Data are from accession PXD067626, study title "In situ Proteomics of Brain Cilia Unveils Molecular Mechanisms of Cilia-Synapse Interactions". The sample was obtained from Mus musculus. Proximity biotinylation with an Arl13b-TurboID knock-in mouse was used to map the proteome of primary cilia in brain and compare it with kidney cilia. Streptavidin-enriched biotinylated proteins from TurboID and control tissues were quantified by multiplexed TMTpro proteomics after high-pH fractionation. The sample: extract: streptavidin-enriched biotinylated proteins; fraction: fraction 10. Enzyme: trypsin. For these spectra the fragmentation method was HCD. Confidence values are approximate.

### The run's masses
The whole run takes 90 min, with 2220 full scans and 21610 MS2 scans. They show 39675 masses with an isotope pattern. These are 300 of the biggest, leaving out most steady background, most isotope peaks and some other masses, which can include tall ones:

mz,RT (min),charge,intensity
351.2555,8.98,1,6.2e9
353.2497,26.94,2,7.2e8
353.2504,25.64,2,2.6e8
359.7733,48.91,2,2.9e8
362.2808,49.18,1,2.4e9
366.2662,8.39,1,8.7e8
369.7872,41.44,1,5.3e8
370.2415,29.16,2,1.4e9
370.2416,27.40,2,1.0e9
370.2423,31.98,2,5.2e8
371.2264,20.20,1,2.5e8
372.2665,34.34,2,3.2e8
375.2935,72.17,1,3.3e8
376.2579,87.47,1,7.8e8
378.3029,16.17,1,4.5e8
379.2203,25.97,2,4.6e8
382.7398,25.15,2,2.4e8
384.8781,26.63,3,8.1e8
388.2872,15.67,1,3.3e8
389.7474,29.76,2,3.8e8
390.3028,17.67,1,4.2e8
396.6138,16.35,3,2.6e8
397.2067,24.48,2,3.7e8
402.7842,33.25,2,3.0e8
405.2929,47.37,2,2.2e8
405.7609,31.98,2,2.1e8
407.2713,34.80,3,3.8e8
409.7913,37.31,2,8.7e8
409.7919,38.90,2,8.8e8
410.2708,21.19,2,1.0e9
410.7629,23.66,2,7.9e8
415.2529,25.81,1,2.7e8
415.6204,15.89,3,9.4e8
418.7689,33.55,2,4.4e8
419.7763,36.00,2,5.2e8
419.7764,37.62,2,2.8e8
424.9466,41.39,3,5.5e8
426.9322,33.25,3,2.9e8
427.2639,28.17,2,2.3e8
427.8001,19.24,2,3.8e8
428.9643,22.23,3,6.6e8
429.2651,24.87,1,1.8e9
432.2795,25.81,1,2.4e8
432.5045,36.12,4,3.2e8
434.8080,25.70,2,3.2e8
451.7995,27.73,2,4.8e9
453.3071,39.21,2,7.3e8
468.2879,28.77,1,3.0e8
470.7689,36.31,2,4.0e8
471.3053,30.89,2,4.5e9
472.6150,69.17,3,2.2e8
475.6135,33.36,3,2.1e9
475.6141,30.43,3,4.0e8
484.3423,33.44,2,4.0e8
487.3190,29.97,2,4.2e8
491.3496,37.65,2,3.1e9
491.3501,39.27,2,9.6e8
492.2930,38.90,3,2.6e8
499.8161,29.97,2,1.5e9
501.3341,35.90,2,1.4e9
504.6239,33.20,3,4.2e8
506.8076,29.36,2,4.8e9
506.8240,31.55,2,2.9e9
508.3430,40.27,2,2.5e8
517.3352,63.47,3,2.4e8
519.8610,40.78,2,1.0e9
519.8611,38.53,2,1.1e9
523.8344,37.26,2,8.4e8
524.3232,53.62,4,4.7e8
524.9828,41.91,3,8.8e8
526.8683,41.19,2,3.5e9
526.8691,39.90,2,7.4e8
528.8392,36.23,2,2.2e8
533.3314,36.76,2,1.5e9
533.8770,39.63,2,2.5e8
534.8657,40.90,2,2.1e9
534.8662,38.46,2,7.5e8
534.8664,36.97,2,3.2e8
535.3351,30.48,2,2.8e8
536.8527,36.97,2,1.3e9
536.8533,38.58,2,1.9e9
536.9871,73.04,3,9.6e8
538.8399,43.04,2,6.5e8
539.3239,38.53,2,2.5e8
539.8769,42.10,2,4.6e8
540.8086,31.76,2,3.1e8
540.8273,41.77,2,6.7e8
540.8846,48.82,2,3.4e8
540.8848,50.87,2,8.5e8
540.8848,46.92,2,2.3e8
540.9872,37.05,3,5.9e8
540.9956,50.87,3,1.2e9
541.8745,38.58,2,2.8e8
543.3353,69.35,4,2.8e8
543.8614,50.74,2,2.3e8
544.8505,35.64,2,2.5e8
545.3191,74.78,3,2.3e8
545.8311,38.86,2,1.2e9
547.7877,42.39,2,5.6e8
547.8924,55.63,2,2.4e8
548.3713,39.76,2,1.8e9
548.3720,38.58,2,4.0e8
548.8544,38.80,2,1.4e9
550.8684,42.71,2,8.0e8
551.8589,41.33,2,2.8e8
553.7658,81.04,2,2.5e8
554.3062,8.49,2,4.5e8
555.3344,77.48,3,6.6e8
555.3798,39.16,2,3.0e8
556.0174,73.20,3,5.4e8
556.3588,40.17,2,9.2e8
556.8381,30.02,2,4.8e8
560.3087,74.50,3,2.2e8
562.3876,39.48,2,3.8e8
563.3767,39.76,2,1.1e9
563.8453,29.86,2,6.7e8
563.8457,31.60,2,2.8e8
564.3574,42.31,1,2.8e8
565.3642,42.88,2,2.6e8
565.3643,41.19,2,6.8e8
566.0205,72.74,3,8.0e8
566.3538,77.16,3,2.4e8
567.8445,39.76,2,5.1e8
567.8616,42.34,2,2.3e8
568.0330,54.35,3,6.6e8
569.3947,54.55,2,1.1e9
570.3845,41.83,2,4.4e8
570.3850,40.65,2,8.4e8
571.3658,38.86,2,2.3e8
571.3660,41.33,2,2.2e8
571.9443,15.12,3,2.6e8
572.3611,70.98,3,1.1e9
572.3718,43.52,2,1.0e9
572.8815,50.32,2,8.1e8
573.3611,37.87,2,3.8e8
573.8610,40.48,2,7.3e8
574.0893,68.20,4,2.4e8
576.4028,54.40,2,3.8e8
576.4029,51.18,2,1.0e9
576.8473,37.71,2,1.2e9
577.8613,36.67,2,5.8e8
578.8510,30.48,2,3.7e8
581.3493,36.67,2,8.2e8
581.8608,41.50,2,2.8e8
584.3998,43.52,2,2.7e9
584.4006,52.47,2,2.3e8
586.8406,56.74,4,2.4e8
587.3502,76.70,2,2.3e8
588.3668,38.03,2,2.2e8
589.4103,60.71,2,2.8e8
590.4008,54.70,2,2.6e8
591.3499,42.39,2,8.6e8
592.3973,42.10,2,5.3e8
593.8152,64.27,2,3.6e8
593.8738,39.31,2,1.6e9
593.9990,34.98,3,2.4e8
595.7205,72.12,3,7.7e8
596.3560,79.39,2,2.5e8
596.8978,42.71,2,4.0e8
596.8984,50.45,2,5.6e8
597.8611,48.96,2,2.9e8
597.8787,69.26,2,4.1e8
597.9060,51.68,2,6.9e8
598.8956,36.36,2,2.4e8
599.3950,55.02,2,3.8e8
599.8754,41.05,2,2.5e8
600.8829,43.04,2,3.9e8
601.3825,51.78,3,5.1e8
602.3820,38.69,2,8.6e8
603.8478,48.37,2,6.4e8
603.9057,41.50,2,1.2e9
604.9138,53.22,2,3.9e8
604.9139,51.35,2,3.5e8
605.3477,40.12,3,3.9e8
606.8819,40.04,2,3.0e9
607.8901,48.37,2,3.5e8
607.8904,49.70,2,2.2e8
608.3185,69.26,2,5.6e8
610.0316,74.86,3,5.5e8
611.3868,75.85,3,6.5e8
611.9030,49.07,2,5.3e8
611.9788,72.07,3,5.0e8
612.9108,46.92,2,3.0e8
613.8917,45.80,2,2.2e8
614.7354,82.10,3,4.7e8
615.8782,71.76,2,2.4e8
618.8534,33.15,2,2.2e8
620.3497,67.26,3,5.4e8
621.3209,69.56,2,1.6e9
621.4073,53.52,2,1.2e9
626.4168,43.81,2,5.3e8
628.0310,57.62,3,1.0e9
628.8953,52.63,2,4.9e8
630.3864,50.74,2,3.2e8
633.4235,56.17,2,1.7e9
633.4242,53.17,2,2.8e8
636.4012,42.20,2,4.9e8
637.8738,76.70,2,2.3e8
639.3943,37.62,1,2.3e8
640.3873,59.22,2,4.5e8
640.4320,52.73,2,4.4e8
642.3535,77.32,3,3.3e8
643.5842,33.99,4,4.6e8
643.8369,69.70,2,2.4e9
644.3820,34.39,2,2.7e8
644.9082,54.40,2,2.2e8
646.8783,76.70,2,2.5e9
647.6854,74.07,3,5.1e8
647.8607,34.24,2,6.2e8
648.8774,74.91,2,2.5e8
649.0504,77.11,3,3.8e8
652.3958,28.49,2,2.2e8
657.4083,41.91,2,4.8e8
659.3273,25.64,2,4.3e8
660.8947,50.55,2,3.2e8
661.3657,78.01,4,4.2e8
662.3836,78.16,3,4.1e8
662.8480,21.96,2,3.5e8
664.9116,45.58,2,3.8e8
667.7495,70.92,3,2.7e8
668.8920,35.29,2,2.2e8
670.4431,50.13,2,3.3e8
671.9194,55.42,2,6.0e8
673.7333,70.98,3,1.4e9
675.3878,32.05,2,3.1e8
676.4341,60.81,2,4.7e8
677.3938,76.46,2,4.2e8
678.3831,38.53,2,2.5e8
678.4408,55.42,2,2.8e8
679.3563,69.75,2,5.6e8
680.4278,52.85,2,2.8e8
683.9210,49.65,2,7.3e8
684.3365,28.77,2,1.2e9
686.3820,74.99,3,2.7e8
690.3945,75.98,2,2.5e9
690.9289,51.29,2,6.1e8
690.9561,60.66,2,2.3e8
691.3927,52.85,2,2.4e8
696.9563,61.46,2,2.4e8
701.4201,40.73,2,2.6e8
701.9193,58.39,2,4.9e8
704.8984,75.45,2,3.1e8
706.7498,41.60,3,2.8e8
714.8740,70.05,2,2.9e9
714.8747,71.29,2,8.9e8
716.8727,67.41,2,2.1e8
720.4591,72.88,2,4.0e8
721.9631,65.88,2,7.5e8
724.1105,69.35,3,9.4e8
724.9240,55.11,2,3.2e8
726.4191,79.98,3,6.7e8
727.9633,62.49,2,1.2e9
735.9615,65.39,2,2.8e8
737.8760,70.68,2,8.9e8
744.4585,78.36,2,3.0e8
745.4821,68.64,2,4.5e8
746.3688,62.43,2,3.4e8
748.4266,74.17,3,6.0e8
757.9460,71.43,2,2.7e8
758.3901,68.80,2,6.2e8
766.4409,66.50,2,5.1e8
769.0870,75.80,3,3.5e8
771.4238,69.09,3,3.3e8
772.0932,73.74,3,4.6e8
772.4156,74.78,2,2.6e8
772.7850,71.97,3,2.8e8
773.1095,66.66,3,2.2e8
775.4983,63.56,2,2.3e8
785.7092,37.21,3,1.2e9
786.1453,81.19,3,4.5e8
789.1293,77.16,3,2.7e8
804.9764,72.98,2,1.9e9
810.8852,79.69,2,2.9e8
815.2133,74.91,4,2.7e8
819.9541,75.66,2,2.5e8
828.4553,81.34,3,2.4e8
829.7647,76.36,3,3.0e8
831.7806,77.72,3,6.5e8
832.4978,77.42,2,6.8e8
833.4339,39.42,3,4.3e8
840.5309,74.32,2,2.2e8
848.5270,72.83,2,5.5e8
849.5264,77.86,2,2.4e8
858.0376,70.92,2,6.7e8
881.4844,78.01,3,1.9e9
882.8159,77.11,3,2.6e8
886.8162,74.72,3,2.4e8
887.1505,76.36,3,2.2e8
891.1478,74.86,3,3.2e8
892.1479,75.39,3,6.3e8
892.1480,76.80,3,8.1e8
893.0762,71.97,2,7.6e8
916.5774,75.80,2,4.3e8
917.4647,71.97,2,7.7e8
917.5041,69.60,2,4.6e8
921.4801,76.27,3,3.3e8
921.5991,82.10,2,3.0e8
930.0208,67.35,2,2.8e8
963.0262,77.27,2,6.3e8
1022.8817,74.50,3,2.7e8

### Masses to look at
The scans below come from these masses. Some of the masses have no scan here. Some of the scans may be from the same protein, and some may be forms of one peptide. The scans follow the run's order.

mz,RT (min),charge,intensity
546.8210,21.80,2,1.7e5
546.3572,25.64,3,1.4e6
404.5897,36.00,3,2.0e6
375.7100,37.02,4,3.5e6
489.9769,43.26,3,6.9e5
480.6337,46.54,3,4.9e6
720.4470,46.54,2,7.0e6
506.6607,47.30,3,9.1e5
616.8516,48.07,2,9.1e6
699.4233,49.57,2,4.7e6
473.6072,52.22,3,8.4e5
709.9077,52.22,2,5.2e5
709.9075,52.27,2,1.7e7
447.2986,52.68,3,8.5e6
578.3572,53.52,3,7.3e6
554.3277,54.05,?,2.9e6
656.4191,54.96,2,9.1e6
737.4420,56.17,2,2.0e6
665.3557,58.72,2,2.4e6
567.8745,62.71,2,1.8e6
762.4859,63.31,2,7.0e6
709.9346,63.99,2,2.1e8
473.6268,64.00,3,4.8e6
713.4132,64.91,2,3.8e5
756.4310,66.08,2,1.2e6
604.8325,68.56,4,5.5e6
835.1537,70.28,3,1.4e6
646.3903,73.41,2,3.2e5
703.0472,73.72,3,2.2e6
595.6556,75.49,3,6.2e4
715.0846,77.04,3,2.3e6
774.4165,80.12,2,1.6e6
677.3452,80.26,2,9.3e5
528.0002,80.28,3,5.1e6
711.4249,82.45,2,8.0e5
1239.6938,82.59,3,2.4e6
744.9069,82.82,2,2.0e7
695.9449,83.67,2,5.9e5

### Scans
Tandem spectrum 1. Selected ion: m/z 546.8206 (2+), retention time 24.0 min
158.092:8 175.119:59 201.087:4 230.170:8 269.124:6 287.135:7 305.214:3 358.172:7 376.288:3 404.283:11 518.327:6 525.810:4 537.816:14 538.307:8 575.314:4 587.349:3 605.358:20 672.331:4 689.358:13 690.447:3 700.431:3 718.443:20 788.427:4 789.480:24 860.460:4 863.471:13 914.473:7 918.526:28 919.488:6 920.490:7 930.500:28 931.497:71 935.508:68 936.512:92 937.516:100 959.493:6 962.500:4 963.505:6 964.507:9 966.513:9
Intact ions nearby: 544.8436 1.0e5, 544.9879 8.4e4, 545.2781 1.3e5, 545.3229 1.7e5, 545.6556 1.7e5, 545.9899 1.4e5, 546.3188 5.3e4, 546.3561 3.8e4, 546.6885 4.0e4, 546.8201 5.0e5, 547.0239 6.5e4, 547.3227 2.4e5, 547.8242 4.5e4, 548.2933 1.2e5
Annotated peaks:
y1 175.119
b6 918.526
b5 789.480
b3 605.358
b4 718.443
precursor-H2O++ 537.816
y6 689.358
b1 404.283
y1-NH3 158.092
precursor-NH3++ 538.307
y3-NH3 358.172
y2-NH3 287.135
b2 518.327
y6-NH3 672.331
y5 575.314
a1 376.288
b3-H2O 587.349
a4 690.447
whole tag 305.214
b4-H2O 700.431
Peptide: (+304.21)-VNSLAER
Match confidence: confident
Not ruled out: none

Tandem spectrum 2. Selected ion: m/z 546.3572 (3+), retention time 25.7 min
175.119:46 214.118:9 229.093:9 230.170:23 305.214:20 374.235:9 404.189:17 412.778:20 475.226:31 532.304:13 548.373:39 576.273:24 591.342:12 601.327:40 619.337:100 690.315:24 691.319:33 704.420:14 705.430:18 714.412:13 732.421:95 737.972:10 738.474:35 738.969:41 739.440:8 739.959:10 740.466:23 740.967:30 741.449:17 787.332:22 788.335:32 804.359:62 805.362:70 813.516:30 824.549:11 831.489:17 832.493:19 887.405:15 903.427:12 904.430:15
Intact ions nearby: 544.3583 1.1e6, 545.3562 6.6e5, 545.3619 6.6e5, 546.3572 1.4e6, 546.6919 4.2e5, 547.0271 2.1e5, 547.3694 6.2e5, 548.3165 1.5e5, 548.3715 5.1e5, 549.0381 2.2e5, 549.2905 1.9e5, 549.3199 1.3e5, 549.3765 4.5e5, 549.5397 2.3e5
Annotated peaks: -
Peptide: no reliable match

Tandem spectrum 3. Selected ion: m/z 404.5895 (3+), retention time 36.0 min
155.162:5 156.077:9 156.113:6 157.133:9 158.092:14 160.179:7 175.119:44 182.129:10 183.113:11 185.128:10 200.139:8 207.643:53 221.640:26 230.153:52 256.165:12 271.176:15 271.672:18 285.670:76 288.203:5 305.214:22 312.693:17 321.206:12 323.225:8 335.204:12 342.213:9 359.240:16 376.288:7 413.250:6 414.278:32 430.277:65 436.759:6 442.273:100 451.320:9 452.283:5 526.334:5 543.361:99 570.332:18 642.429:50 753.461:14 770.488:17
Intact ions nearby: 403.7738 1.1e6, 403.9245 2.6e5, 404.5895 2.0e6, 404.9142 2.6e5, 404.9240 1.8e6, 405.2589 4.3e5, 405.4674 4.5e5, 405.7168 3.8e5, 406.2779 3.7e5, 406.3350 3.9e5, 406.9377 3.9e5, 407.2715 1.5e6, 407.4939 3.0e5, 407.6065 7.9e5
Annotated peaks:
b1 442.273
y5 543.361
b2++ 285.670
y4 430.277
y6 642.429
y1 175.119
a1 414.278
b1++ 221.640
whole tag 305.214
b2 570.332
y7 770.488
y3 359.240
y2-NH3 271.176
y1-NH3 158.092
y7-NH3 753.461
LAA internal 256.165
b3++ 335.204
LA internal 185.128
LA-CO internal 157.133
y3-NH3 342.213
y4-NH3 413.250
y5-NH3 526.334
y2 288.203
Peptide: (+304.21)-HQVLAALR
Match confidence: confident
Not ruled out: none

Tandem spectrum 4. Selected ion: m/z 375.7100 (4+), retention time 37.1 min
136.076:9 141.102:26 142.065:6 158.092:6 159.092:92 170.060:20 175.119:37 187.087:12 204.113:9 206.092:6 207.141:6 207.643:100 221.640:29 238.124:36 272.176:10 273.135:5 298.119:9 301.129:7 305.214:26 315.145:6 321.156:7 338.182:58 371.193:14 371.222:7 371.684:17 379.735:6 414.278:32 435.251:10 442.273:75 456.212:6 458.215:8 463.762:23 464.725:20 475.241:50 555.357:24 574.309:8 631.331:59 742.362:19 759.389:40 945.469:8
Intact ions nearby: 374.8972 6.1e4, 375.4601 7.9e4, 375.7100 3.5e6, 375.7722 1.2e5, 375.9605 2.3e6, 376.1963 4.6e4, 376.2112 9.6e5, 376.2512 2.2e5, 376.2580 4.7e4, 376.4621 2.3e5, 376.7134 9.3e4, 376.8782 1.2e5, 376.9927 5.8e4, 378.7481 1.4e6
Annotated peaks:
Imm-W 159.092
b1 442.273
y5 631.331
y2 338.182
y3 475.241
y6 759.389
y1 175.119
y3++ 238.124
a1 414.278
b1++ 221.640
whole tag 305.214
b2 555.357
b5++ 463.762
y7-NH3++ 464.725
y6-NH3 742.362
y6-NH3++ 371.684
b4++ 435.251
Imm-Y 136.076
y3-NH3 458.215
y7 945.469
y4 574.309
HY internal 301.129
y2-NH3 321.156
b3++ 371.222
y1-NH3 158.092
WQ internal 315.145
HY-CO internal 273.135
Peptide: (+304.21)-HLWQGVHYR
Match confidence: confident
Not ruled out: none

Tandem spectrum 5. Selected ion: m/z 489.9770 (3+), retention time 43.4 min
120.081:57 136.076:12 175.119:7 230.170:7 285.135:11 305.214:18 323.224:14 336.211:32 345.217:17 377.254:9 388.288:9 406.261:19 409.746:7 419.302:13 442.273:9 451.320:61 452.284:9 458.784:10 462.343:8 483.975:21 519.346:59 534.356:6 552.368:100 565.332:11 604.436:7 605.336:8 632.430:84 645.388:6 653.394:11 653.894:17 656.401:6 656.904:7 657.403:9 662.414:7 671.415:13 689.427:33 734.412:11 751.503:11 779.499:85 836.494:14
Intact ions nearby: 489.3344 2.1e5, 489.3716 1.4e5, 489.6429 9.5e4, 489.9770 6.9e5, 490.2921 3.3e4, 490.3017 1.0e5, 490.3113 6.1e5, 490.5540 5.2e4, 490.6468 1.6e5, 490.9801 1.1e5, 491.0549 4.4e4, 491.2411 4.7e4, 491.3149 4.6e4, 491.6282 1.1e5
Annotated peaks:
y2 552.368
b4 779.499
b3 632.430
y1 451.320
b2 519.346
Imm-F 120.081
y3 689.427
y3-H2O++ 336.211
precursor-H2O+++ 483.975
b1 406.261
whole tag 305.214
y3++ 345.217
y4 836.494
y3-H2O 671.415
FH internal 285.135
a4 751.503
b5++ 458.784
a3 604.436
y4-H2O++ 409.746
y2-H2O 534.356
Peptide: (+304.21)-TIIFHTK(+304.21)
Match confidence: confident
Not ruled out: none

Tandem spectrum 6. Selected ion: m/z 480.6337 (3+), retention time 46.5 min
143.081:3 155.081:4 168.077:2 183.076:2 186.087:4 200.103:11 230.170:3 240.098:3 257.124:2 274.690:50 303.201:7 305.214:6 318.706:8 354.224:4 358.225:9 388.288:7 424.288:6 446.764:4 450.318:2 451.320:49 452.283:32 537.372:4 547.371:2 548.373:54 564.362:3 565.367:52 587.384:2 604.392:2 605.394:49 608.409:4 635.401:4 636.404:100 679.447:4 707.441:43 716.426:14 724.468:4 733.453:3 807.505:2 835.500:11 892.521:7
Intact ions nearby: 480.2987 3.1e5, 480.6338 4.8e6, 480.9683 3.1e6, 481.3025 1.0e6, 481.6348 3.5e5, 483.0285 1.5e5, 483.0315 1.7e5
Annotated peaks:
b3 636.404
y2 548.373
b2 565.367
y2++ 274.690
y1 451.320
y3 605.394
b4 707.441
b1 452.283
y4-NH3 716.426
b5 835.500
AQ internal 200.103
b6 892.521
y3++ 303.201
whole tag 305.214
a1 424.288
a2 537.372
QG internal 186.087
GP internal 155.081
a3 608.409
a4 679.447
AA internal 143.081
y4 733.453
AQG internal 257.124
a5 807.505
y3-H2O 587.384
Peptide: (+304.21)-FIAAQGPK(+304.21)
Match confidence: confident
Not ruled out: none

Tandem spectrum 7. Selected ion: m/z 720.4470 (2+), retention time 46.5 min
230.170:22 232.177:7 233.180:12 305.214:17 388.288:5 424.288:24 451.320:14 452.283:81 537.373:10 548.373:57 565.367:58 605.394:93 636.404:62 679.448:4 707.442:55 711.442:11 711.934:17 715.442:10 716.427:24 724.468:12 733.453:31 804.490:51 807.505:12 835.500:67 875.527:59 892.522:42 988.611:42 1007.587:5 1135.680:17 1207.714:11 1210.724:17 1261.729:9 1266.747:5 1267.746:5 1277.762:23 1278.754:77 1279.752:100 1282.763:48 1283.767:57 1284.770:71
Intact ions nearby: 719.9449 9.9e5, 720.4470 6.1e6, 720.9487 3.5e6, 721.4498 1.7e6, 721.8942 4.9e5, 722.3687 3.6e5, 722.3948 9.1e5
Same neutral mass as scan 6, in a different charge state and at about the same time. The peaks in common include scan 6's b3, b4, b5, b6, y1, y2, y3 and y4.
Annotated peaks:
y3 605.394
b1 452.283
b5 835.500
b3 636.404
y6 875.527
b2 565.367
y2 548.373
b4 707.442
y5 804.490
b6 892.522
y7 988.611
y4 733.453
y4-NH3 716.427
a1 424.288
whole tag 305.214
precursor-NH3++ 711.934
y1 451.320
a5 807.505
precursor-H2O++ 711.442
y4-H2O 715.442
a2 537.373
a4 679.448
Peptide: (+304.21)-FIAAQGPK(+304.21)
Match confidence: confident
Not ruled out: none

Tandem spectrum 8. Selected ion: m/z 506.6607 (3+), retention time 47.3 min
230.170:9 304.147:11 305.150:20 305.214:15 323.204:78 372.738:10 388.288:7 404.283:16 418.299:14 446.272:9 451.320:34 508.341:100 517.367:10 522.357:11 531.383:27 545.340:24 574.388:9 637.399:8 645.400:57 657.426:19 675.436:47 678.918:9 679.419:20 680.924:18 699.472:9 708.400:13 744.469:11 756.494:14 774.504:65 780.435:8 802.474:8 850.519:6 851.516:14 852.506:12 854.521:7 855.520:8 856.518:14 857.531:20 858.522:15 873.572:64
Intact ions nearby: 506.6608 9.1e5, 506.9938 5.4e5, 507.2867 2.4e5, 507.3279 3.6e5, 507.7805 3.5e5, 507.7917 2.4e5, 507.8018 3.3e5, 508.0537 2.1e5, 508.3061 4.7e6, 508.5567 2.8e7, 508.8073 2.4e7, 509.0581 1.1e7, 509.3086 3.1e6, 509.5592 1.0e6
Annotated peaks:
y2 508.341
y3++ 323.204
b5 774.504
b6 873.572
y3 645.400
b4 675.436
y1 451.320
b4-H2O 657.426
b1 404.283
whole tag 305.214
b5-H2O 756.494
y4 744.469
b2 517.367
y4++ 372.738
b3 574.388
Peptide: (+304.21)-VLGTVVHGK(+304.21)
Match confidence: confident
Not ruled out: none

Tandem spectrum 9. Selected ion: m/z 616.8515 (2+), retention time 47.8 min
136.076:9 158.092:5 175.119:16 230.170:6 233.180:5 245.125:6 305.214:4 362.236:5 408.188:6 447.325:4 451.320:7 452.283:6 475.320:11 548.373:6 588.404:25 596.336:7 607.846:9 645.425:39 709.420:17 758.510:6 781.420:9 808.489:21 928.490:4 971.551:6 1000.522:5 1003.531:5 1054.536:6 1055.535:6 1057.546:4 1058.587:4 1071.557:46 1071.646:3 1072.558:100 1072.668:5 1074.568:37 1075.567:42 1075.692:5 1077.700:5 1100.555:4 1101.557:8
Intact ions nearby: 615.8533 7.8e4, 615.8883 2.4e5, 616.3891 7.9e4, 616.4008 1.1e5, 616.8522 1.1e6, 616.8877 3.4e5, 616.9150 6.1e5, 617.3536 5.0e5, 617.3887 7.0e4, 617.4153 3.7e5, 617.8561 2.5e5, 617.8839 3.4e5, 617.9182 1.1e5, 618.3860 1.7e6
Annotated peaks:
b5 808.489
b4 709.420
y1 175.119
y7 781.420
precursor-H2O++ 607.846
Imm-Y 136.076
b3 596.336
b6 971.551
y2-NH3 245.125
y3-NH3 408.188
b1 452.283
y1-NH3 158.092
whole tag 305.214
b7 1058.587
Peptide: (+304.21)-FSGIVYSR
Match confidence: confident
Not ruled out: none

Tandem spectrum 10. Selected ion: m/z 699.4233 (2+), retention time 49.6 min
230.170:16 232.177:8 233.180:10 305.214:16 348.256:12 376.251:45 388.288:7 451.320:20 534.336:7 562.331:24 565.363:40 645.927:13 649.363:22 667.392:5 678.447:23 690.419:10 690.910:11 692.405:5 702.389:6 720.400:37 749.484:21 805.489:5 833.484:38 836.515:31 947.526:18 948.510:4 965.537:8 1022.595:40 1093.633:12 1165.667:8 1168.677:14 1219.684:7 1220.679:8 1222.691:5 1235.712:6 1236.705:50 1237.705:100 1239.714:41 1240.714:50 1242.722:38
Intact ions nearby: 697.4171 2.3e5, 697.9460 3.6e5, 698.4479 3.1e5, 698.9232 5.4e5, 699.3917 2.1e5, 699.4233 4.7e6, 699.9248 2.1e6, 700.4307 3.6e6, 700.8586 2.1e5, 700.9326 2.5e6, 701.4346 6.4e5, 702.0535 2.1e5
Annotated peaks:
b1 376.251
y2 565.363
y6 1022.595
b5 833.484
b4 720.400
y5 836.515
b2 562.331
y3 678.447
b3 649.363
y4 749.484
y1 451.320
b6 947.526
whole tag 305.214
a1 348.256
precursor-NH3++ 690.910
precursor-H2O++ 690.419
a2 534.336
b4-H2O 702.389
a4 692.405
a5 805.489
Peptide: (+304.21)-AWSAINK(+304.21)
Match confidence: confident
Not ruled out: none

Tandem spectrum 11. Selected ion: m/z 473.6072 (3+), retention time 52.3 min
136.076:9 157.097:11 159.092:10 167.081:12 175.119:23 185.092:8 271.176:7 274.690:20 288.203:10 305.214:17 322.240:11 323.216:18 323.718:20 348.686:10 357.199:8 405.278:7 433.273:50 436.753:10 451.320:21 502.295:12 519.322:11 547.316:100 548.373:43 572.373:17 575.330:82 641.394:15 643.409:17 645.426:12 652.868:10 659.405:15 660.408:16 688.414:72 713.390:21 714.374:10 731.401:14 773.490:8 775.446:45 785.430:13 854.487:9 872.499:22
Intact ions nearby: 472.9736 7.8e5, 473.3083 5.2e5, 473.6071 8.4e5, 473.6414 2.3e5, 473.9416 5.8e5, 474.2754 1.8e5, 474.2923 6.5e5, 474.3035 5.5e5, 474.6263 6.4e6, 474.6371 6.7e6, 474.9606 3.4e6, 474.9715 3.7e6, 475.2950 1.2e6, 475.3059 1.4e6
Annotated peaks:
b2 547.316
y4 575.330
y5 688.414
b1 433.273
y6 775.446
y1 175.119
y7 872.499
b4-H2O 713.390
whole tag 305.214
b4 731.401
PS-H2O internal 167.081
PS-CO internal 157.097
a2 519.322
Imm-W 159.092
y2 288.203
b4-NH3 714.374
y7++ 436.753
y7-H2O 854.487
PS internal 185.092
y2-NH3 271.176
a1 405.278
Peptide: (+304.21)-QNPSITWIR
Match confidence: confident
Not ruled out: none

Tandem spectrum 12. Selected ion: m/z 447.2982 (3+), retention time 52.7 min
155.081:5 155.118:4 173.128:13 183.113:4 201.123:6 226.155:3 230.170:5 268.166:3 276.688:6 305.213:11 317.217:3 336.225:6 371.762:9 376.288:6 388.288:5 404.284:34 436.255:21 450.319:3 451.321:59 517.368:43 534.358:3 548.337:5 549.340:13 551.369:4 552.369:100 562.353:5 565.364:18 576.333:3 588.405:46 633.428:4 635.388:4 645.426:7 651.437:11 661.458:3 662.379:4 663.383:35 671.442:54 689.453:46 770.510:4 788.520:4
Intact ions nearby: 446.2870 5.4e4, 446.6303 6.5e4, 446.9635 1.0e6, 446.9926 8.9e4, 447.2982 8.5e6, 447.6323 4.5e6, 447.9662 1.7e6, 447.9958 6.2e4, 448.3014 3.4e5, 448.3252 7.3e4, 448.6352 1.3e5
Annotated peaks:
y2 552.369
y1 451.321
b4-H2O 671.442
b4 689.453
b3 588.405
b2 517.368
b1 404.284
TV-CO internal 173.128
y3 651.437
whole tag 305.213
y2++ 276.688
a1 376.288
TV internal 201.123
TV-H2O internal 183.113
b5-H2O 770.510
b5 788.520
y3-H2O 633.428
a4 661.458
y2-H2O 534.358
y3-H2O++ 317.217
Peptide: (+304.21)-VLATVTK(+304.21)
Match confidence: confident
Not ruled out: none

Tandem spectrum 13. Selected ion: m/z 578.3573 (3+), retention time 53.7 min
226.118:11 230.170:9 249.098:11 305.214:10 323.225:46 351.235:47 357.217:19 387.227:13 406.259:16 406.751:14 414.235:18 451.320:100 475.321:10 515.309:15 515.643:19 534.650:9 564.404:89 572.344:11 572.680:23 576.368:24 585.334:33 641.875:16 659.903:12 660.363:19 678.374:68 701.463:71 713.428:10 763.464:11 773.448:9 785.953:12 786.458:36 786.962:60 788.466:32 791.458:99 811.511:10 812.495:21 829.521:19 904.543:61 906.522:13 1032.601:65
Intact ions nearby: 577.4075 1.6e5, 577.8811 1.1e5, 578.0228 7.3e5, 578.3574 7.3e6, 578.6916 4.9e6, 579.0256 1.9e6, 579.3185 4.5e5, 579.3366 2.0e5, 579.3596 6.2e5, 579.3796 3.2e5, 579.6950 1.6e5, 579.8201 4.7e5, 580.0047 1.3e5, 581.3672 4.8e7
Annotated peaks:
y1 451.320
b6 791.458
y2 564.404
y3 701.463
b5 678.374
b8 1032.601
b7 904.543
y3++ 351.235
b9++ 585.334
precursor-NH3+++ 572.680
y4-NH3 812.495
b5-H2O 660.363
y4 829.521
b10++ 641.875
y4-NH3++ 406.751
a6 763.464
whole tag 305.214
y4-H2O 811.511
b6-H2O 773.448
Peptide: (+304.21)-SAGGTLIQHLK(+304.21)
Match confidence: confident
Not ruled out: none

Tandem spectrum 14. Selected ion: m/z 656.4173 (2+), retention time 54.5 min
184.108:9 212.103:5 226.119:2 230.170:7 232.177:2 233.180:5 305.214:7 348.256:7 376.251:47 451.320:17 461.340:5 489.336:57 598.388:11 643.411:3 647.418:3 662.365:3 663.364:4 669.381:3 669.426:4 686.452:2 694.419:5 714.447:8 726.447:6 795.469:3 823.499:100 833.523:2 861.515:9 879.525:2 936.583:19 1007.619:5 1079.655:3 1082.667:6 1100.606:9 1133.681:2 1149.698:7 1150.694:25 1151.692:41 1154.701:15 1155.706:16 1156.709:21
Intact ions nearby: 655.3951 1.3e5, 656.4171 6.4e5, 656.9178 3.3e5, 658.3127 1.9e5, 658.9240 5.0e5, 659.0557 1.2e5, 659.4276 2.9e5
Annotated peaks:
y5 823.499
b2 489.336
b1 376.251
y6 936.583
y1 451.320
y2 598.388
b6 861.515
b5 714.447
whole tag 305.214
a1 348.256
y4 726.447
a2 461.340
y3 669.426
b4 643.411
precursor-H2O++ 647.418
a5 686.452
PGA internal 226.119
a6 833.523
Peptide: (+304.21)-ALPGAFK(+304.21)
Match confidence: confident
Not ruled out: none

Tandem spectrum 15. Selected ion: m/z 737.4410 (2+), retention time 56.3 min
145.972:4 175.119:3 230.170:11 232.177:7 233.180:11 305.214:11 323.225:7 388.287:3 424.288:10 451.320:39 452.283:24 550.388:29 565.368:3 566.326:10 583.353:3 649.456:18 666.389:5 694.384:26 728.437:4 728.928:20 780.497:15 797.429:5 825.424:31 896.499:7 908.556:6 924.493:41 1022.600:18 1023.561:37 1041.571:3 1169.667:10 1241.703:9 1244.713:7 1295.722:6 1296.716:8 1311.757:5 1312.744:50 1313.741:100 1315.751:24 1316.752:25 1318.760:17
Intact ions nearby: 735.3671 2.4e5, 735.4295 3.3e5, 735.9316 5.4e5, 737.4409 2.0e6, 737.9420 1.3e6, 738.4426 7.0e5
Annotated peaks:
b5 924.493
y1 451.320
b6 1023.561
b4 825.424
y2 550.388
b3 694.384
b1 452.283
precursor-NH3++ 728.928
y3 649.456
y6 1022.600
y4 780.497
whole tag 305.214
b2 566.326
a1 424.288
a5 896.499
y5 908.556
a3 666.389
a4 797.429
precursor-H2O++ 728.437
Peptide: (+304.21)-FNQMVVK(+304.21)
Match confidence: confident
Not ruled out: none

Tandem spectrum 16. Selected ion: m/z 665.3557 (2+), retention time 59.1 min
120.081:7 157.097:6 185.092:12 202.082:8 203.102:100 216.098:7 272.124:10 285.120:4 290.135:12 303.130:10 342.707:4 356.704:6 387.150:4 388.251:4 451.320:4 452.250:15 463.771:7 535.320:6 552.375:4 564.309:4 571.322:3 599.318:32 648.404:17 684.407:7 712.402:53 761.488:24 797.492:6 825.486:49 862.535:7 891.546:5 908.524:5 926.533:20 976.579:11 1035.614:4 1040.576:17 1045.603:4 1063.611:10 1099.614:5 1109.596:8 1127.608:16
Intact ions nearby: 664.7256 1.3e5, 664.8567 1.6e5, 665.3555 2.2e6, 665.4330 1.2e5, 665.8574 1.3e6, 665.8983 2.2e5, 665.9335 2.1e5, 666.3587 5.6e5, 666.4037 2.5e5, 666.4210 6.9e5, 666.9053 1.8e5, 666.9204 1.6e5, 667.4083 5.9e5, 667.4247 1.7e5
Annotated peaks:
y2 203.102
b3 712.402
b4 825.486
b2 599.318
b4-CH4SO 761.488
b5 926.533
b3-CH4SO 648.404
b6 1040.576
b7 1127.608
b1 452.250
y3 290.135
y2-H2O 185.092
b6-CH4SO 976.579
y3-H2O 272.124
b7-CH4SO 1063.611
TNS internal 303.130
NS internal 202.082
b7-H2O 1109.596
TN internal 216.098
b5-CH4SO 862.535
a3 684.407
Imm-F 120.081
a4 797.492
b2-CH4SO 535.320
a7 1099.614
b5-H2O 908.524
y4-NH3 387.150
TNS-H2O internal 285.120
a2 571.322
Peptide: (+304.21)-M(+15.99)FLITNSPS
Match confidence: confident
Not ruled out: none

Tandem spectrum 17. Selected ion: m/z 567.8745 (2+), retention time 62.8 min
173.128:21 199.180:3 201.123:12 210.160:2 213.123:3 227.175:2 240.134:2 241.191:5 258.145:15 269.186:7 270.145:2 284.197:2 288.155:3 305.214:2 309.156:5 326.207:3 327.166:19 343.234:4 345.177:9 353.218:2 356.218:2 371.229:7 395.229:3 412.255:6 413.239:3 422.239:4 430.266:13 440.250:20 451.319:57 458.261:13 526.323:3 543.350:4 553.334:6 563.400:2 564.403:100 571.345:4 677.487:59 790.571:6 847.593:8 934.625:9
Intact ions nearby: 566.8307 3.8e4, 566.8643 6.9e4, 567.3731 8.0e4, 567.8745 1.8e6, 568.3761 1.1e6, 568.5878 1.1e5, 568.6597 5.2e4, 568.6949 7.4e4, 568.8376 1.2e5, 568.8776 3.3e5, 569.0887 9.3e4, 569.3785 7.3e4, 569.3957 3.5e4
Annotated peaks:
y2 564.403
y3 677.487
y1 451.319
a2 173.128
b5-H2O 440.250
b4-H2O 327.166
LSG internal 258.145
b5 458.261
a5 430.266
b2 201.123
y6 934.625
b4 345.177
y5 847.593
LSGL internal 371.229
b6-H2O 553.334
y4 790.571
b6 571.345
a6 543.350
LI-CO internal 199.180
b3 288.155
LSG-H2O internal 240.134
b3-H2O 270.145
whole tag 305.214
LI internal 227.175
GLI internal 284.197
Peptide: SLSGLILK(+304.21)
Match confidence: confident
Not ruled out: none

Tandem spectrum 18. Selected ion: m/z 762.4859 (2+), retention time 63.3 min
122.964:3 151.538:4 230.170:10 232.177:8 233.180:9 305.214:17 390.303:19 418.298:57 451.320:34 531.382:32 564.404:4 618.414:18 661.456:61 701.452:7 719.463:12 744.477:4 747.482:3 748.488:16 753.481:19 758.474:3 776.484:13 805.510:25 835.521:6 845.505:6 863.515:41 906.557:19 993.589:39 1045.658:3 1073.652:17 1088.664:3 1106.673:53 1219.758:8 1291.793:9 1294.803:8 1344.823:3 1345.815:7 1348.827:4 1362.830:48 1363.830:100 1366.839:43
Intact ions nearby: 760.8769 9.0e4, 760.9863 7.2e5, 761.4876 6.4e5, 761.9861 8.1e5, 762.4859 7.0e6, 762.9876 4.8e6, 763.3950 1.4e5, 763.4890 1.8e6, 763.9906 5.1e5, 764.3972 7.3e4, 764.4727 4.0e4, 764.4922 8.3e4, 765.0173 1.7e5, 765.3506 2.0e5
Annotated peaks:
y3 661.456
b1 418.298
y8 1106.673
b6 863.515
y7 993.589
y1 451.320
b2 531.382
y5 805.510
y6 906.557
a1 390.303
precursor-H2O++ 753.481
b3 618.414
b8 1073.652
whole tag 305.214
y4 748.488
b5 776.484
b4 719.463
b4-H2O 701.452
a6 835.521
b6-H2O 845.505
y2 564.404
a8 1045.658
y8-H2O 1088.664
b5-H2O 758.474
Peptide: (+304.21)-ILSTGSPLK(+304.21)
Match confidence: confident
Not ruled out: none

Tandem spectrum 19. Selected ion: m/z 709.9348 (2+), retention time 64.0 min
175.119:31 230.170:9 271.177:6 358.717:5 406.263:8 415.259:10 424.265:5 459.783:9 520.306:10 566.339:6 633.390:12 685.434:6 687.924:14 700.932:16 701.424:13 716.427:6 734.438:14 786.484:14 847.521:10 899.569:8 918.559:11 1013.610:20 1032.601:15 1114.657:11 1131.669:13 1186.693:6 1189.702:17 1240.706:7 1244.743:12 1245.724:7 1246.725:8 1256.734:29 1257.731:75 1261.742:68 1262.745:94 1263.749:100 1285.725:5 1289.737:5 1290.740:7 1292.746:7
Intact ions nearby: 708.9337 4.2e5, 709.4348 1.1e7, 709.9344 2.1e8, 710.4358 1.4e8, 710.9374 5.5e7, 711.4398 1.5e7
Annotated peaks:
y1 175.119
y9 1013.610
precursor-H2O++ 700.932
b7 1032.601
b4 734.438
y7 786.484
precursor-NH3++ 701.424
b8 1131.669
b9 1244.743
b3 633.390
b6 918.559
b5 847.521
b2 520.306
b1 406.263
y8 899.569
b4-H2O 716.427
y2-NH3 271.177
y6 685.434
Peptide: (+304.21)-TNITLANVIR
Match confidence: confident
Not ruled out: none

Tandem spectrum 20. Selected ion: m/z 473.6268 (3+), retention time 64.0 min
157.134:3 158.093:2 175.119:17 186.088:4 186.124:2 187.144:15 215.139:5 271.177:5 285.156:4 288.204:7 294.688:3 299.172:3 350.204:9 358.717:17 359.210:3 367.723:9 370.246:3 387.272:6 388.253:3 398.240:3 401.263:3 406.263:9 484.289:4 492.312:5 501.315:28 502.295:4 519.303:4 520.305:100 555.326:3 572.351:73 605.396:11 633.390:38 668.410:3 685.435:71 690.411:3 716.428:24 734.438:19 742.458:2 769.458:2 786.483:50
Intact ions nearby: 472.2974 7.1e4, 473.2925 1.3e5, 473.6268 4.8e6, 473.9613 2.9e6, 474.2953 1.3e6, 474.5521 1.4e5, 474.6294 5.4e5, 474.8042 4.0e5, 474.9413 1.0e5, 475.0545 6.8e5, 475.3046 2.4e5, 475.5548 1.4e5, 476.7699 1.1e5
Same neutral mass as scan 19, in a different charge state and at about the same time. Shared peaks include that scan's b1, b2, b3, b4, y1, y6 and y7.
Annotated peaks:
b2 520.305
y5 572.351
y6 685.435
y7 786.483
b3 633.390
y4 501.315
b4-H2O 716.428
b4 734.438
y1 175.119
IT-CO internal 187.144
a3 605.396
b1 406.263
y2 288.204
y3 387.272
y2-NH3 271.177
a2 492.312
IT internal 215.139
b2-H2O 502.295
AN internal 186.088
ANV internal 285.156
y4-NH3 484.289
y5-NH3 555.326
y3-NH3 370.246
y6-NH3 668.410
LAN internal 299.172
LANV internal 398.240
y1-NH3 158.093
y7-NH3 769.458
Peptide: (+304.21)-TNITLANVIR
Match confidence: confident
Not ruled out: none

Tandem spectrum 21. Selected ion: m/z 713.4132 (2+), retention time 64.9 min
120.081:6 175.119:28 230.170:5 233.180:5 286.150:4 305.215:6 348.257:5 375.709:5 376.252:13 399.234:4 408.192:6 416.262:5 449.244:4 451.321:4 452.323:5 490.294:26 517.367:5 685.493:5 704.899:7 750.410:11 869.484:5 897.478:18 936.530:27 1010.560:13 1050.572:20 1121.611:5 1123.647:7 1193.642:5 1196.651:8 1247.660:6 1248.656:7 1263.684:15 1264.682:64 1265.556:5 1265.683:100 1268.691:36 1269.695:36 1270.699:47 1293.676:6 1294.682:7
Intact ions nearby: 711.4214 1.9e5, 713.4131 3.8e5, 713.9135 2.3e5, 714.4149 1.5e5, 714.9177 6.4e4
Annotated peaks:
y1 175.119
y7 936.530
b2 490.294
y8 1050.572
b5 897.478
b6 1010.560
b1 376.252
b4 750.410
b7 1123.647
precursor-NH3++ 704.899
Imm-F 120.081
whole tag 305.215
PYF internal 408.192
y3 416.262
a5 869.484
a1 348.257
y2-NH3 286.150
y3-NH3 399.234
Peptide: (+304.21)-ANPYFILQR
Match confidence: confident
Not ruled out: none

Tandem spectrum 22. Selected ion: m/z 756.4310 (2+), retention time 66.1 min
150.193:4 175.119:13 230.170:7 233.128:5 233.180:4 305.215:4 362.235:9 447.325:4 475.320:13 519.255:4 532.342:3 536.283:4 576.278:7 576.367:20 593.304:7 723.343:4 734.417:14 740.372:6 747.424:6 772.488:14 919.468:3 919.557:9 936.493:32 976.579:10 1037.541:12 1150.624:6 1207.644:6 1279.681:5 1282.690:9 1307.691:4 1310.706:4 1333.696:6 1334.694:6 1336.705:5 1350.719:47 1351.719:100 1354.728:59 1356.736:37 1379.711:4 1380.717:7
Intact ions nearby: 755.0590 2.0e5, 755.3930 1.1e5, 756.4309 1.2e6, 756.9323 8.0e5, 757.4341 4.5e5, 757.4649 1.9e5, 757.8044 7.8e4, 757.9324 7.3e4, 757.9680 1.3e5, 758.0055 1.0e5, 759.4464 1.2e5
Annotated peaks:
y8 936.493
b3 576.367
b5 772.488
y1 175.119
b2 475.320
y9 1037.541
b7 976.579
b6 919.557
b1 362.235
y5 593.304
y5-NH3 576.278
precursor-H2O++ 747.424
y10 1150.624
y6 740.372
a2 447.325
whole tag 305.215
y4-NH3 519.255
y4 536.283
y6-NH3 723.343
y8-NH3 919.468
Peptide: (+304.21)-GLTPVFGPYTR
Match confidence: confident
Not ruled out: none

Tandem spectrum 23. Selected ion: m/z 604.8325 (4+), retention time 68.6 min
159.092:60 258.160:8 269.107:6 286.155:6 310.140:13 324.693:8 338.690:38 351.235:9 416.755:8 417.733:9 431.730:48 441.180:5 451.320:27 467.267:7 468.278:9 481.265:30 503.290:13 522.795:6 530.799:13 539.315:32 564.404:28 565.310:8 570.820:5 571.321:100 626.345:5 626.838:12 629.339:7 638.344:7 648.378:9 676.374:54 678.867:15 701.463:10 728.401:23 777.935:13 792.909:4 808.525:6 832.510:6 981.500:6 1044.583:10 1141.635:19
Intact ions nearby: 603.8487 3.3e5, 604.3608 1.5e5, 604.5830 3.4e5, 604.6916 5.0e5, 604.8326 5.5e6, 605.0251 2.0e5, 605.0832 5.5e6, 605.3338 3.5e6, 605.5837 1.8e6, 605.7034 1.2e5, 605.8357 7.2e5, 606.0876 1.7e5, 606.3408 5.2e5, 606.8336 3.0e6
Annotated peaks:
y7++ 571.321
Imm-W 159.092
b3 676.374
b4++ 431.730
b3++ 338.690
b2 539.315
b5++ 481.265
y2 564.404
y1 451.320
y10++ 728.401
y7 1141.635
y9++ 678.867
b6++ 530.799
PPD internal 310.140
y11++ 777.935
y8-NH3++ 626.838
y6 1044.583
y3 701.463
y3++ 351.235
a3 648.378
b1 468.278
b7-H2O++ 565.310
WV-CO internal 258.160
y4++ 416.755
b8-H2O++ 629.339
b8++ 638.344
y6++ 522.795
WV internal 286.155
MH internal 269.107
y4 832.510
y8-H2O++ 626.345
PPDM internal 441.180
b11++ 792.909
Peptide: (+304.21)-YAHWVVSQPPDMHLK(+304.21)
Match confidence: confident
Not ruled out: none

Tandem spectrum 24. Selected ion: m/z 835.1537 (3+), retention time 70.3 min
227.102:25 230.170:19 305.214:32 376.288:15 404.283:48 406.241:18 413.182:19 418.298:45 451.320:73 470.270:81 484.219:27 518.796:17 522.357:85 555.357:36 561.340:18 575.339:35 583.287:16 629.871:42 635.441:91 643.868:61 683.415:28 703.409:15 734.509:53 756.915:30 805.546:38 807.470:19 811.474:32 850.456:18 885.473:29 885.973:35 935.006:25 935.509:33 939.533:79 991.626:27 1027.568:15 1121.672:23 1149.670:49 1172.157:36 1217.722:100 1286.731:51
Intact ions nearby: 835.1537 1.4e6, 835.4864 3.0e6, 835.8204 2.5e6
Annotated peaks:
y8 1217.722
y3 635.441
y2 522.357
b5++ 470.270
b5 939.533
y1 451.320
b8++ 643.868
y4 734.509
b8 1286.731
b7 1149.670
b1 418.298
y5 805.546
b2 555.357
b12++ iso1 885.973
b7++ 575.339
b13++ iso1 935.509
whole tag 305.214
b4 811.474
b10++ 756.915
b12++ 885.473
b3 683.415
y6 991.626
PEWA internal 484.219
b13++ 935.006
PE internal 227.102
a7 1121.672
PEW internal 413.182
b4++ 406.241
b6++ 518.796
PEWAV internal 583.287
Peptide: (+304.21)-LHQQQPLHPEWAVLAK(+304.21)
Match confidence: confident
Not ruled out: none

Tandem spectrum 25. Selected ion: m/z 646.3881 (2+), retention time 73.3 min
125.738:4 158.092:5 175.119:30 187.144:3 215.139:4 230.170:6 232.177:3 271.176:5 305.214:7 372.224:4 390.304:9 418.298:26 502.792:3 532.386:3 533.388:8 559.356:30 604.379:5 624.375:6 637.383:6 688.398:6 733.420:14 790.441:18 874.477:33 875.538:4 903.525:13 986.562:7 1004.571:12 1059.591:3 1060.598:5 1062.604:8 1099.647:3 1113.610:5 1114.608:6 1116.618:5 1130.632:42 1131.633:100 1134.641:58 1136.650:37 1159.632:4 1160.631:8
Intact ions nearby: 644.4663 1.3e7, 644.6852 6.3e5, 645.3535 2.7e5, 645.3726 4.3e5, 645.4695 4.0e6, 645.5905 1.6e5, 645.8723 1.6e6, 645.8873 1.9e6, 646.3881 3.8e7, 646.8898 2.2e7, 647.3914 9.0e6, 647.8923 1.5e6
Annotated peaks:
y7 874.477
y1 175.119
y5 559.356
b1 418.298
b4 790.441
b3 733.420
b5 903.525
b6 1004.571
a1 390.304
b6-H2O 986.562
whole tag 305.214
y6 688.398
precursor-H2O++ 637.383
y1-NH3 158.092
y2-NH3 271.176
b2 604.379
LT internal 215.139
y3-NH3 372.224
b7-H2O 1099.647
LT-CO internal 187.144
Peptide: (+304.21)-IWEGLTLR
Match confidence: confident
Not ruled out: none

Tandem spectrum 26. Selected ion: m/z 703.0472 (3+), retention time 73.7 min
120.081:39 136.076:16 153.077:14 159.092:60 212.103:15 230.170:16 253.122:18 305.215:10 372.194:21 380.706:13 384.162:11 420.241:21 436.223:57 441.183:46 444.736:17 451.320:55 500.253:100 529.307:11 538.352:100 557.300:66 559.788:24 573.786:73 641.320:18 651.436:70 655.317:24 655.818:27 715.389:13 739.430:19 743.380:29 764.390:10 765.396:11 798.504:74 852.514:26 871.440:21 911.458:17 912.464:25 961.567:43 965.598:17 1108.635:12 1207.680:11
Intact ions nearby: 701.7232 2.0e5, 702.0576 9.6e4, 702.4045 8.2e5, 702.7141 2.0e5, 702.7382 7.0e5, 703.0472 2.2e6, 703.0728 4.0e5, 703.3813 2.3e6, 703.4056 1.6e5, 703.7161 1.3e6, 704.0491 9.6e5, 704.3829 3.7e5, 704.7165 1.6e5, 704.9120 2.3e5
Annotated peaks:
b5++ 500.253
y2 538.352
y4 798.504
b6++ 573.786
y3 651.436
b2 557.300
Imm-W 159.092
b4++ 436.223
y1 451.320
y5 961.567
Imm-F 120.081
b3 743.380
b7++ iso1 655.818
b7++ 655.317
b3++ 372.194
b1 420.241
b4 871.440
Imm-Y 136.076
a3 715.389
y6 1108.635
a2 529.307
whole tag 305.215
Peptide: (+304.21)-DHWQQFYFLSK(+304.21)
Match confidence: confident
Not ruled out: none

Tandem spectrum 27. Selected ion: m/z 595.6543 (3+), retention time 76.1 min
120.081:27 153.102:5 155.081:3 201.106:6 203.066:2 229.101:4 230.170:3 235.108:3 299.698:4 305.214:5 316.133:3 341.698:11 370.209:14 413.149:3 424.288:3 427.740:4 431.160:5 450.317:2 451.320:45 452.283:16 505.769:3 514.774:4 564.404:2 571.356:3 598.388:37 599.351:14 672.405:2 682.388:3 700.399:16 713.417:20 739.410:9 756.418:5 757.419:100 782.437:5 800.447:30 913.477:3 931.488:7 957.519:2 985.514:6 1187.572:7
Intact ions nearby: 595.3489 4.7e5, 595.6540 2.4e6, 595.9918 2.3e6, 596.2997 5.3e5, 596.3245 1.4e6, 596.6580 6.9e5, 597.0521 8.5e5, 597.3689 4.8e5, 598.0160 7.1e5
Annotated peaks:
b4 757.419
y1 451.320
y2 598.388
y4 800.447
Imm-F 120.081
y3 713.417
b3 700.399
b1 452.283
b2 599.351
b4-H2O 739.410
b8 1187.572
y5 931.488
PM-CO internal 201.106
b6 985.514
PMSD internal 431.160
y4-H2O 782.437
whole tag 305.214
y6++ 514.774
PM internal 229.101
y2++ 299.698
b3-H2O 682.388
a1 424.288
PMS internal 316.133
a2 571.356
y6-H2O++ 505.769
GP internal 155.081
y5-H2O 913.477
SD internal 203.066
a6 957.519
a3 672.405
Peptide: (+304.21)-FFTGPMSDFK(+304.21)
Match confidence: confident
Not ruled out: none

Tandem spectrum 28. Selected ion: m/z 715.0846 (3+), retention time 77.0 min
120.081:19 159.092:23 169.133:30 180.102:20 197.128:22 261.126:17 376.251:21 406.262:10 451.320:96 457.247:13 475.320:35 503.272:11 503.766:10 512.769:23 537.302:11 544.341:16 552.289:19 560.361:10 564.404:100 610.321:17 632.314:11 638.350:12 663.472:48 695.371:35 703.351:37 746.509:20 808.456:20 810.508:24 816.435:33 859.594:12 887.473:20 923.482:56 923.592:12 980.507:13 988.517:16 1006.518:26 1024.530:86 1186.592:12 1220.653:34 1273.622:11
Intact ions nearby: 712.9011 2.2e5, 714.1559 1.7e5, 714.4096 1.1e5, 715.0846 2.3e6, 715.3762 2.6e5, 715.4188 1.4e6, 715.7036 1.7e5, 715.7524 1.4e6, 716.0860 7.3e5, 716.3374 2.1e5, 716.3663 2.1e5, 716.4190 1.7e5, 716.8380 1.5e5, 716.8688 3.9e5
Annotated peaks:
y2 564.404
y1 451.320
b7 1024.530
b6 923.482
y3 663.472
b4 695.371
b9 1220.653
PV-CO internal 169.133
b7-H2O 1006.518
y4 810.508
PV internal 197.128
y4-CH4SO 746.509
b5 808.456
LM(+15.99) internal 261.126
PVLM(+15.99) internal 457.247
y5 923.592
b3 638.350
y5-CH4SO 859.594
b2 537.302
y7++ 560.361
b1 406.262
Peptide: (+304.21)-TMTGLDTPVLM(+15.99)VIK(+304.21)
Match confidence: confident
Not ruled out: none

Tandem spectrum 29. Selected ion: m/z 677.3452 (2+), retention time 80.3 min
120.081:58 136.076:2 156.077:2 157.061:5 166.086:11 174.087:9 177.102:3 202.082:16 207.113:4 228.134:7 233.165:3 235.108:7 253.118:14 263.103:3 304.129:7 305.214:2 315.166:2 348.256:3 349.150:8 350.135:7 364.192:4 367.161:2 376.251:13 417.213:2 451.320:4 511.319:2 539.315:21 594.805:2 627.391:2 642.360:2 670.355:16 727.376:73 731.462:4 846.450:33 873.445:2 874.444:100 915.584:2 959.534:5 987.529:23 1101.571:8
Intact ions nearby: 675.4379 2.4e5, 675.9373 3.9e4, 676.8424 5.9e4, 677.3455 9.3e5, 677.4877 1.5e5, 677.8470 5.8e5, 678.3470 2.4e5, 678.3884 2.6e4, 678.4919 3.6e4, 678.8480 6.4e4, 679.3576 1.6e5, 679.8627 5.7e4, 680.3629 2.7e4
Annotated peaks:
b5 874.444
b4 727.376
Imm-F 120.081
a5 846.450
b6 987.529
b2 539.315
b3 670.355
NS internal 202.082
y2 253.118
b1 376.251
y1 166.086
NS-CO internal 174.087
y3-H2O 349.150
b7 1101.571
y3-NH3 350.135
IN internal 228.134
y2-H2O 235.108
a6 959.534
a1 348.256
y3 367.161
whole tag 305.214
INS internal 315.166
a2 511.319
a3 642.360
Imm-Y 136.076
Peptide: (+304.21)-AYMGFINSF
Match confidence: confident
Not ruled out: none

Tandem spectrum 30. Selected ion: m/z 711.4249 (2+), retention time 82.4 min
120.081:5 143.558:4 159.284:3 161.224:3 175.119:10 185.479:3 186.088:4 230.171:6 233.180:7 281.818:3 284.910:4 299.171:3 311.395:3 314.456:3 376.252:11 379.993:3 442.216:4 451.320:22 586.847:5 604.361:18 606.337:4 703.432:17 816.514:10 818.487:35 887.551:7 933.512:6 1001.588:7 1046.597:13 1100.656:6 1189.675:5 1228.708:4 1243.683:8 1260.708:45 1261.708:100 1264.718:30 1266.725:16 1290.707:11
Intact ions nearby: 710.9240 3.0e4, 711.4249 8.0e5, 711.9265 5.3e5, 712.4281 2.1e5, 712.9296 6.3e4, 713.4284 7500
Annotated peaks:
y7 818.487
b3 604.361
b4 703.432
y9 1046.597
b1 376.252
b5 816.514
y1 175.119
b7 1001.588
b6 887.551
b8 1100.656
y8 933.512
Imm-F 120.081
y5 606.337
LAN internal 299.171
Peptide: (+304.21)-ALDVLANVFR
Match confidence: confident
Not ruled out: none

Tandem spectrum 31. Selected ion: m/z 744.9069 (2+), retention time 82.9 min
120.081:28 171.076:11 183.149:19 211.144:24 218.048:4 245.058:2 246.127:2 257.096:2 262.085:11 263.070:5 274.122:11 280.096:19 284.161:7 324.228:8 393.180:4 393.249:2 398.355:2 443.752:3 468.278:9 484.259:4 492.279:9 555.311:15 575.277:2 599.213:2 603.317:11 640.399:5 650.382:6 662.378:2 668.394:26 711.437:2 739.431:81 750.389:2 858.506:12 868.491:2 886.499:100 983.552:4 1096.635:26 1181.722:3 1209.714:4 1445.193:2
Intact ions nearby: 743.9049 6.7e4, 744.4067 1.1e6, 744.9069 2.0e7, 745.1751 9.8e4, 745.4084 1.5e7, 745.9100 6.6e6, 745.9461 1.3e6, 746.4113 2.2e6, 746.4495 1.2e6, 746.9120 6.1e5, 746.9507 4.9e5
Annotated peaks:
b5 886.499
b4 739.431
Imm-F 120.081
b7 1096.635
b3 668.394
PL internal 211.144
y2 280.096
PL-CO internal 183.149
b2 555.311
a5 858.506
LC(+57.02) internal 274.122
y2-H2O 262.085
y5 603.317
b1 468.278
PLL internal 324.228
b3-H2O 650.382
a3 640.399
b8 1209.714
b6 983.552
y3 393.180
PLLC(+57.02) internal 484.259
a8 1181.722
LC(+57.02)-CO internal 246.127
b5-H2O 868.491
y6 750.389
a4 711.437
Peptide: (+304.21)-YSIAFPLLC(+57.02)T
Match confidence: confident
Not ruled out: none

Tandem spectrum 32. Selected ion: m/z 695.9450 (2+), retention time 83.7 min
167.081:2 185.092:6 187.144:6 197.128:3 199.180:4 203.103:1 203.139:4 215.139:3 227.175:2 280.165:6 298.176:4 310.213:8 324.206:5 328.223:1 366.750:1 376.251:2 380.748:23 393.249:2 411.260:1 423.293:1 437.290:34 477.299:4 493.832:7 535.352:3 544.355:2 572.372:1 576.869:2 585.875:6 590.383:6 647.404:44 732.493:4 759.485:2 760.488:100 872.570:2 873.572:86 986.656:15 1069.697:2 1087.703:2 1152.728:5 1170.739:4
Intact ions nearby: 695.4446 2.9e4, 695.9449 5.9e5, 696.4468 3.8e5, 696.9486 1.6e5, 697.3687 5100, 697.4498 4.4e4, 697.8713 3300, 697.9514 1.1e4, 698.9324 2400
Annotated peaks:
b5 760.488
b6 873.572
b4 647.404
b7 986.656
LIT-H2O internal 310.213
b3 590.383
TT-H2O internal 185.092
TI-CO internal 187.144
b9-H2O 1170.739
a5 732.493
y2 203.139
b2 477.299
IL-CO internal 199.180
TI internal 215.139
TI-H2O internal 197.128
IL internal 227.175
b8 1087.703
b8-H2O 1069.697
b1 376.251
b3-H2O 572.372
TT internal 203.103
LIT internal 328.223
Peptide: (+304.21)-ATIGILITTIA
Match confidence: confident
Not ruled out: none

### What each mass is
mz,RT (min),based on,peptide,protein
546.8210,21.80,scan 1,(+304.21)-VNSLAER,Wasf2
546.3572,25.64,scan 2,unknown,-
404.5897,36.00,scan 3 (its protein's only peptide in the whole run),(+304.21)-HQVLAALR,Rmc1 (rests on one peptide)
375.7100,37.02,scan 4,(+304.21)-HLWQGVHYR,Rtn4ip1
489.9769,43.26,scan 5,(+304.21)-TIIFHTK(+304.21),Nckap1
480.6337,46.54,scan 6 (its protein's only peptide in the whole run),(+304.21)-FIAAQGPK(+304.21),Ptpra (or a close relative) (rests on one peptide)
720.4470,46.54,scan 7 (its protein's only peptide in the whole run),(+304.21)-FIAAQGPK(+304.21),Ptpra (or a close relative) (rests on one peptide)
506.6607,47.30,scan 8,(+304.21)-VLGTVVHGK(+304.21),Mtch2
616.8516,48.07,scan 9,(+304.21)-FSGIVYSR,Aacs
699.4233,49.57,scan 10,(+304.21)-AWSAINK(+304.21),Rtn4ip1
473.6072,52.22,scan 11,(+304.21)-QNPSITWIR,Nptn
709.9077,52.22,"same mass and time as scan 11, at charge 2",(+304.21)-QNPSITWIR,Nptn
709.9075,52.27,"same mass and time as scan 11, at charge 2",(+304.21)-QNPSITWIR,Nptn
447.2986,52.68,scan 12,(+304.21)-VLATVTK(+304.21),Rpl6
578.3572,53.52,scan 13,(+304.21)-SAGGTLIQHLK(+304.21),Aacs
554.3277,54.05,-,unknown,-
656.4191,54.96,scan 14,(+304.21)-ALPGAFK(+304.21),Myh9
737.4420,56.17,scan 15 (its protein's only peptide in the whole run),(+304.21)-FNQMVVK(+304.21),Rock1 (rests on one peptide)
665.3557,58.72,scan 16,(+304.21)-M(+15.99)FLITNSPS,Nt5dc3
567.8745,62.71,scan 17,SLSGLILK(+304.21),Tnpo2 (or a close relative)
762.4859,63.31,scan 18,(+304.21)-ILSTGSPLK(+304.21),Aacs
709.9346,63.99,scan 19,(+304.21)-TNITLANVIR,Wasf2
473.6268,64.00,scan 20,(+304.21)-TNITLANVIR,Wasf2
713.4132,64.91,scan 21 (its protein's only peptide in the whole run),(+304.21)-ANPYFILQR,Tbc1d9 (rests on one peptide)
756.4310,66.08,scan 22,(+304.21)-GLTPVFGPYTR,Mest
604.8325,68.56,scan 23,(+304.21)-YAHWVVSQPPDMHLK(+304.21),Tnpo2
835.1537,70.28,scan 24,(+304.21)-LHQQQPLHPEWAVLAK(+304.21),Mmut
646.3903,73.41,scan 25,(+304.21)-IWEGLTLR,Mest
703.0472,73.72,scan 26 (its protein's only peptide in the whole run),(+304.21)-DHWQQFYFLSK(+304.21),Fbxo2 (rests on one peptide)
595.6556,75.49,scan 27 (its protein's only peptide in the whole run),(+304.21)-FFTGPMSDFK(+304.21),Ankh (rests on one peptide)
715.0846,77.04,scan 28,(+304.21)-TMTGLDTPVLM(+15.99)VIK(+304.21),Oxr1
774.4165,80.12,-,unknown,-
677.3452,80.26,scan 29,(+304.21)-AYMGFINSF,Mest
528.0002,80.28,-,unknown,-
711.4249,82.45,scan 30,(+304.21)-ALDVLANVFR,Tnpo2
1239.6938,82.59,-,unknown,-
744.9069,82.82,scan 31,(+304.21)-YSIAFPLLC(+57.02)T,Nckap1
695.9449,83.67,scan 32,(+304.21)-ATIGILITTIA,Tnpo2

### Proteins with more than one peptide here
- Scans 1, 19 and 20: 2 peptides of Actin-binding protein WASF2 (Wasf2, Q8BH43). These scans cover residues 29-38 and 65-71 of its 497 residues.
- Scans 4 and 10: 2 peptides of NAD(P)H oxidoreductase RTN4IP1, mitochondrial (Rtn4ip1, Q924D0). These scans cover residues 188-194 and 331-339 of its 396 residues.
- Scans 5 and 31: 2 peptides of Nck-associated protein 1 (Nckap1, P28660). These scans cover residues 518-524 and 565-574 of its 1128 residues.
- Scans 9, 13 and 18: 3 peptides of Acetoacetyl-CoA synthetase (Aacs, Q9D2R0). These scans cover residues 68-75, 303-313 and 407-415 of its 672 residues.
- Scans 17, 23, 30 and 32: 4 peptides of Transportin-2 (Tnpo2, Q99LG2). These scans cover residues 64-71, 106-116, 379-388 and 462-476 of its 887 residues. 1 of the peptides could also come from a close relative.
- Scans 22, 25 and 29: 3 peptides of Mesoderm-specific transcript protein (Mest, Q07646). These scans cover residues 88-95, 216-226 and 327-335 of its 335 residues.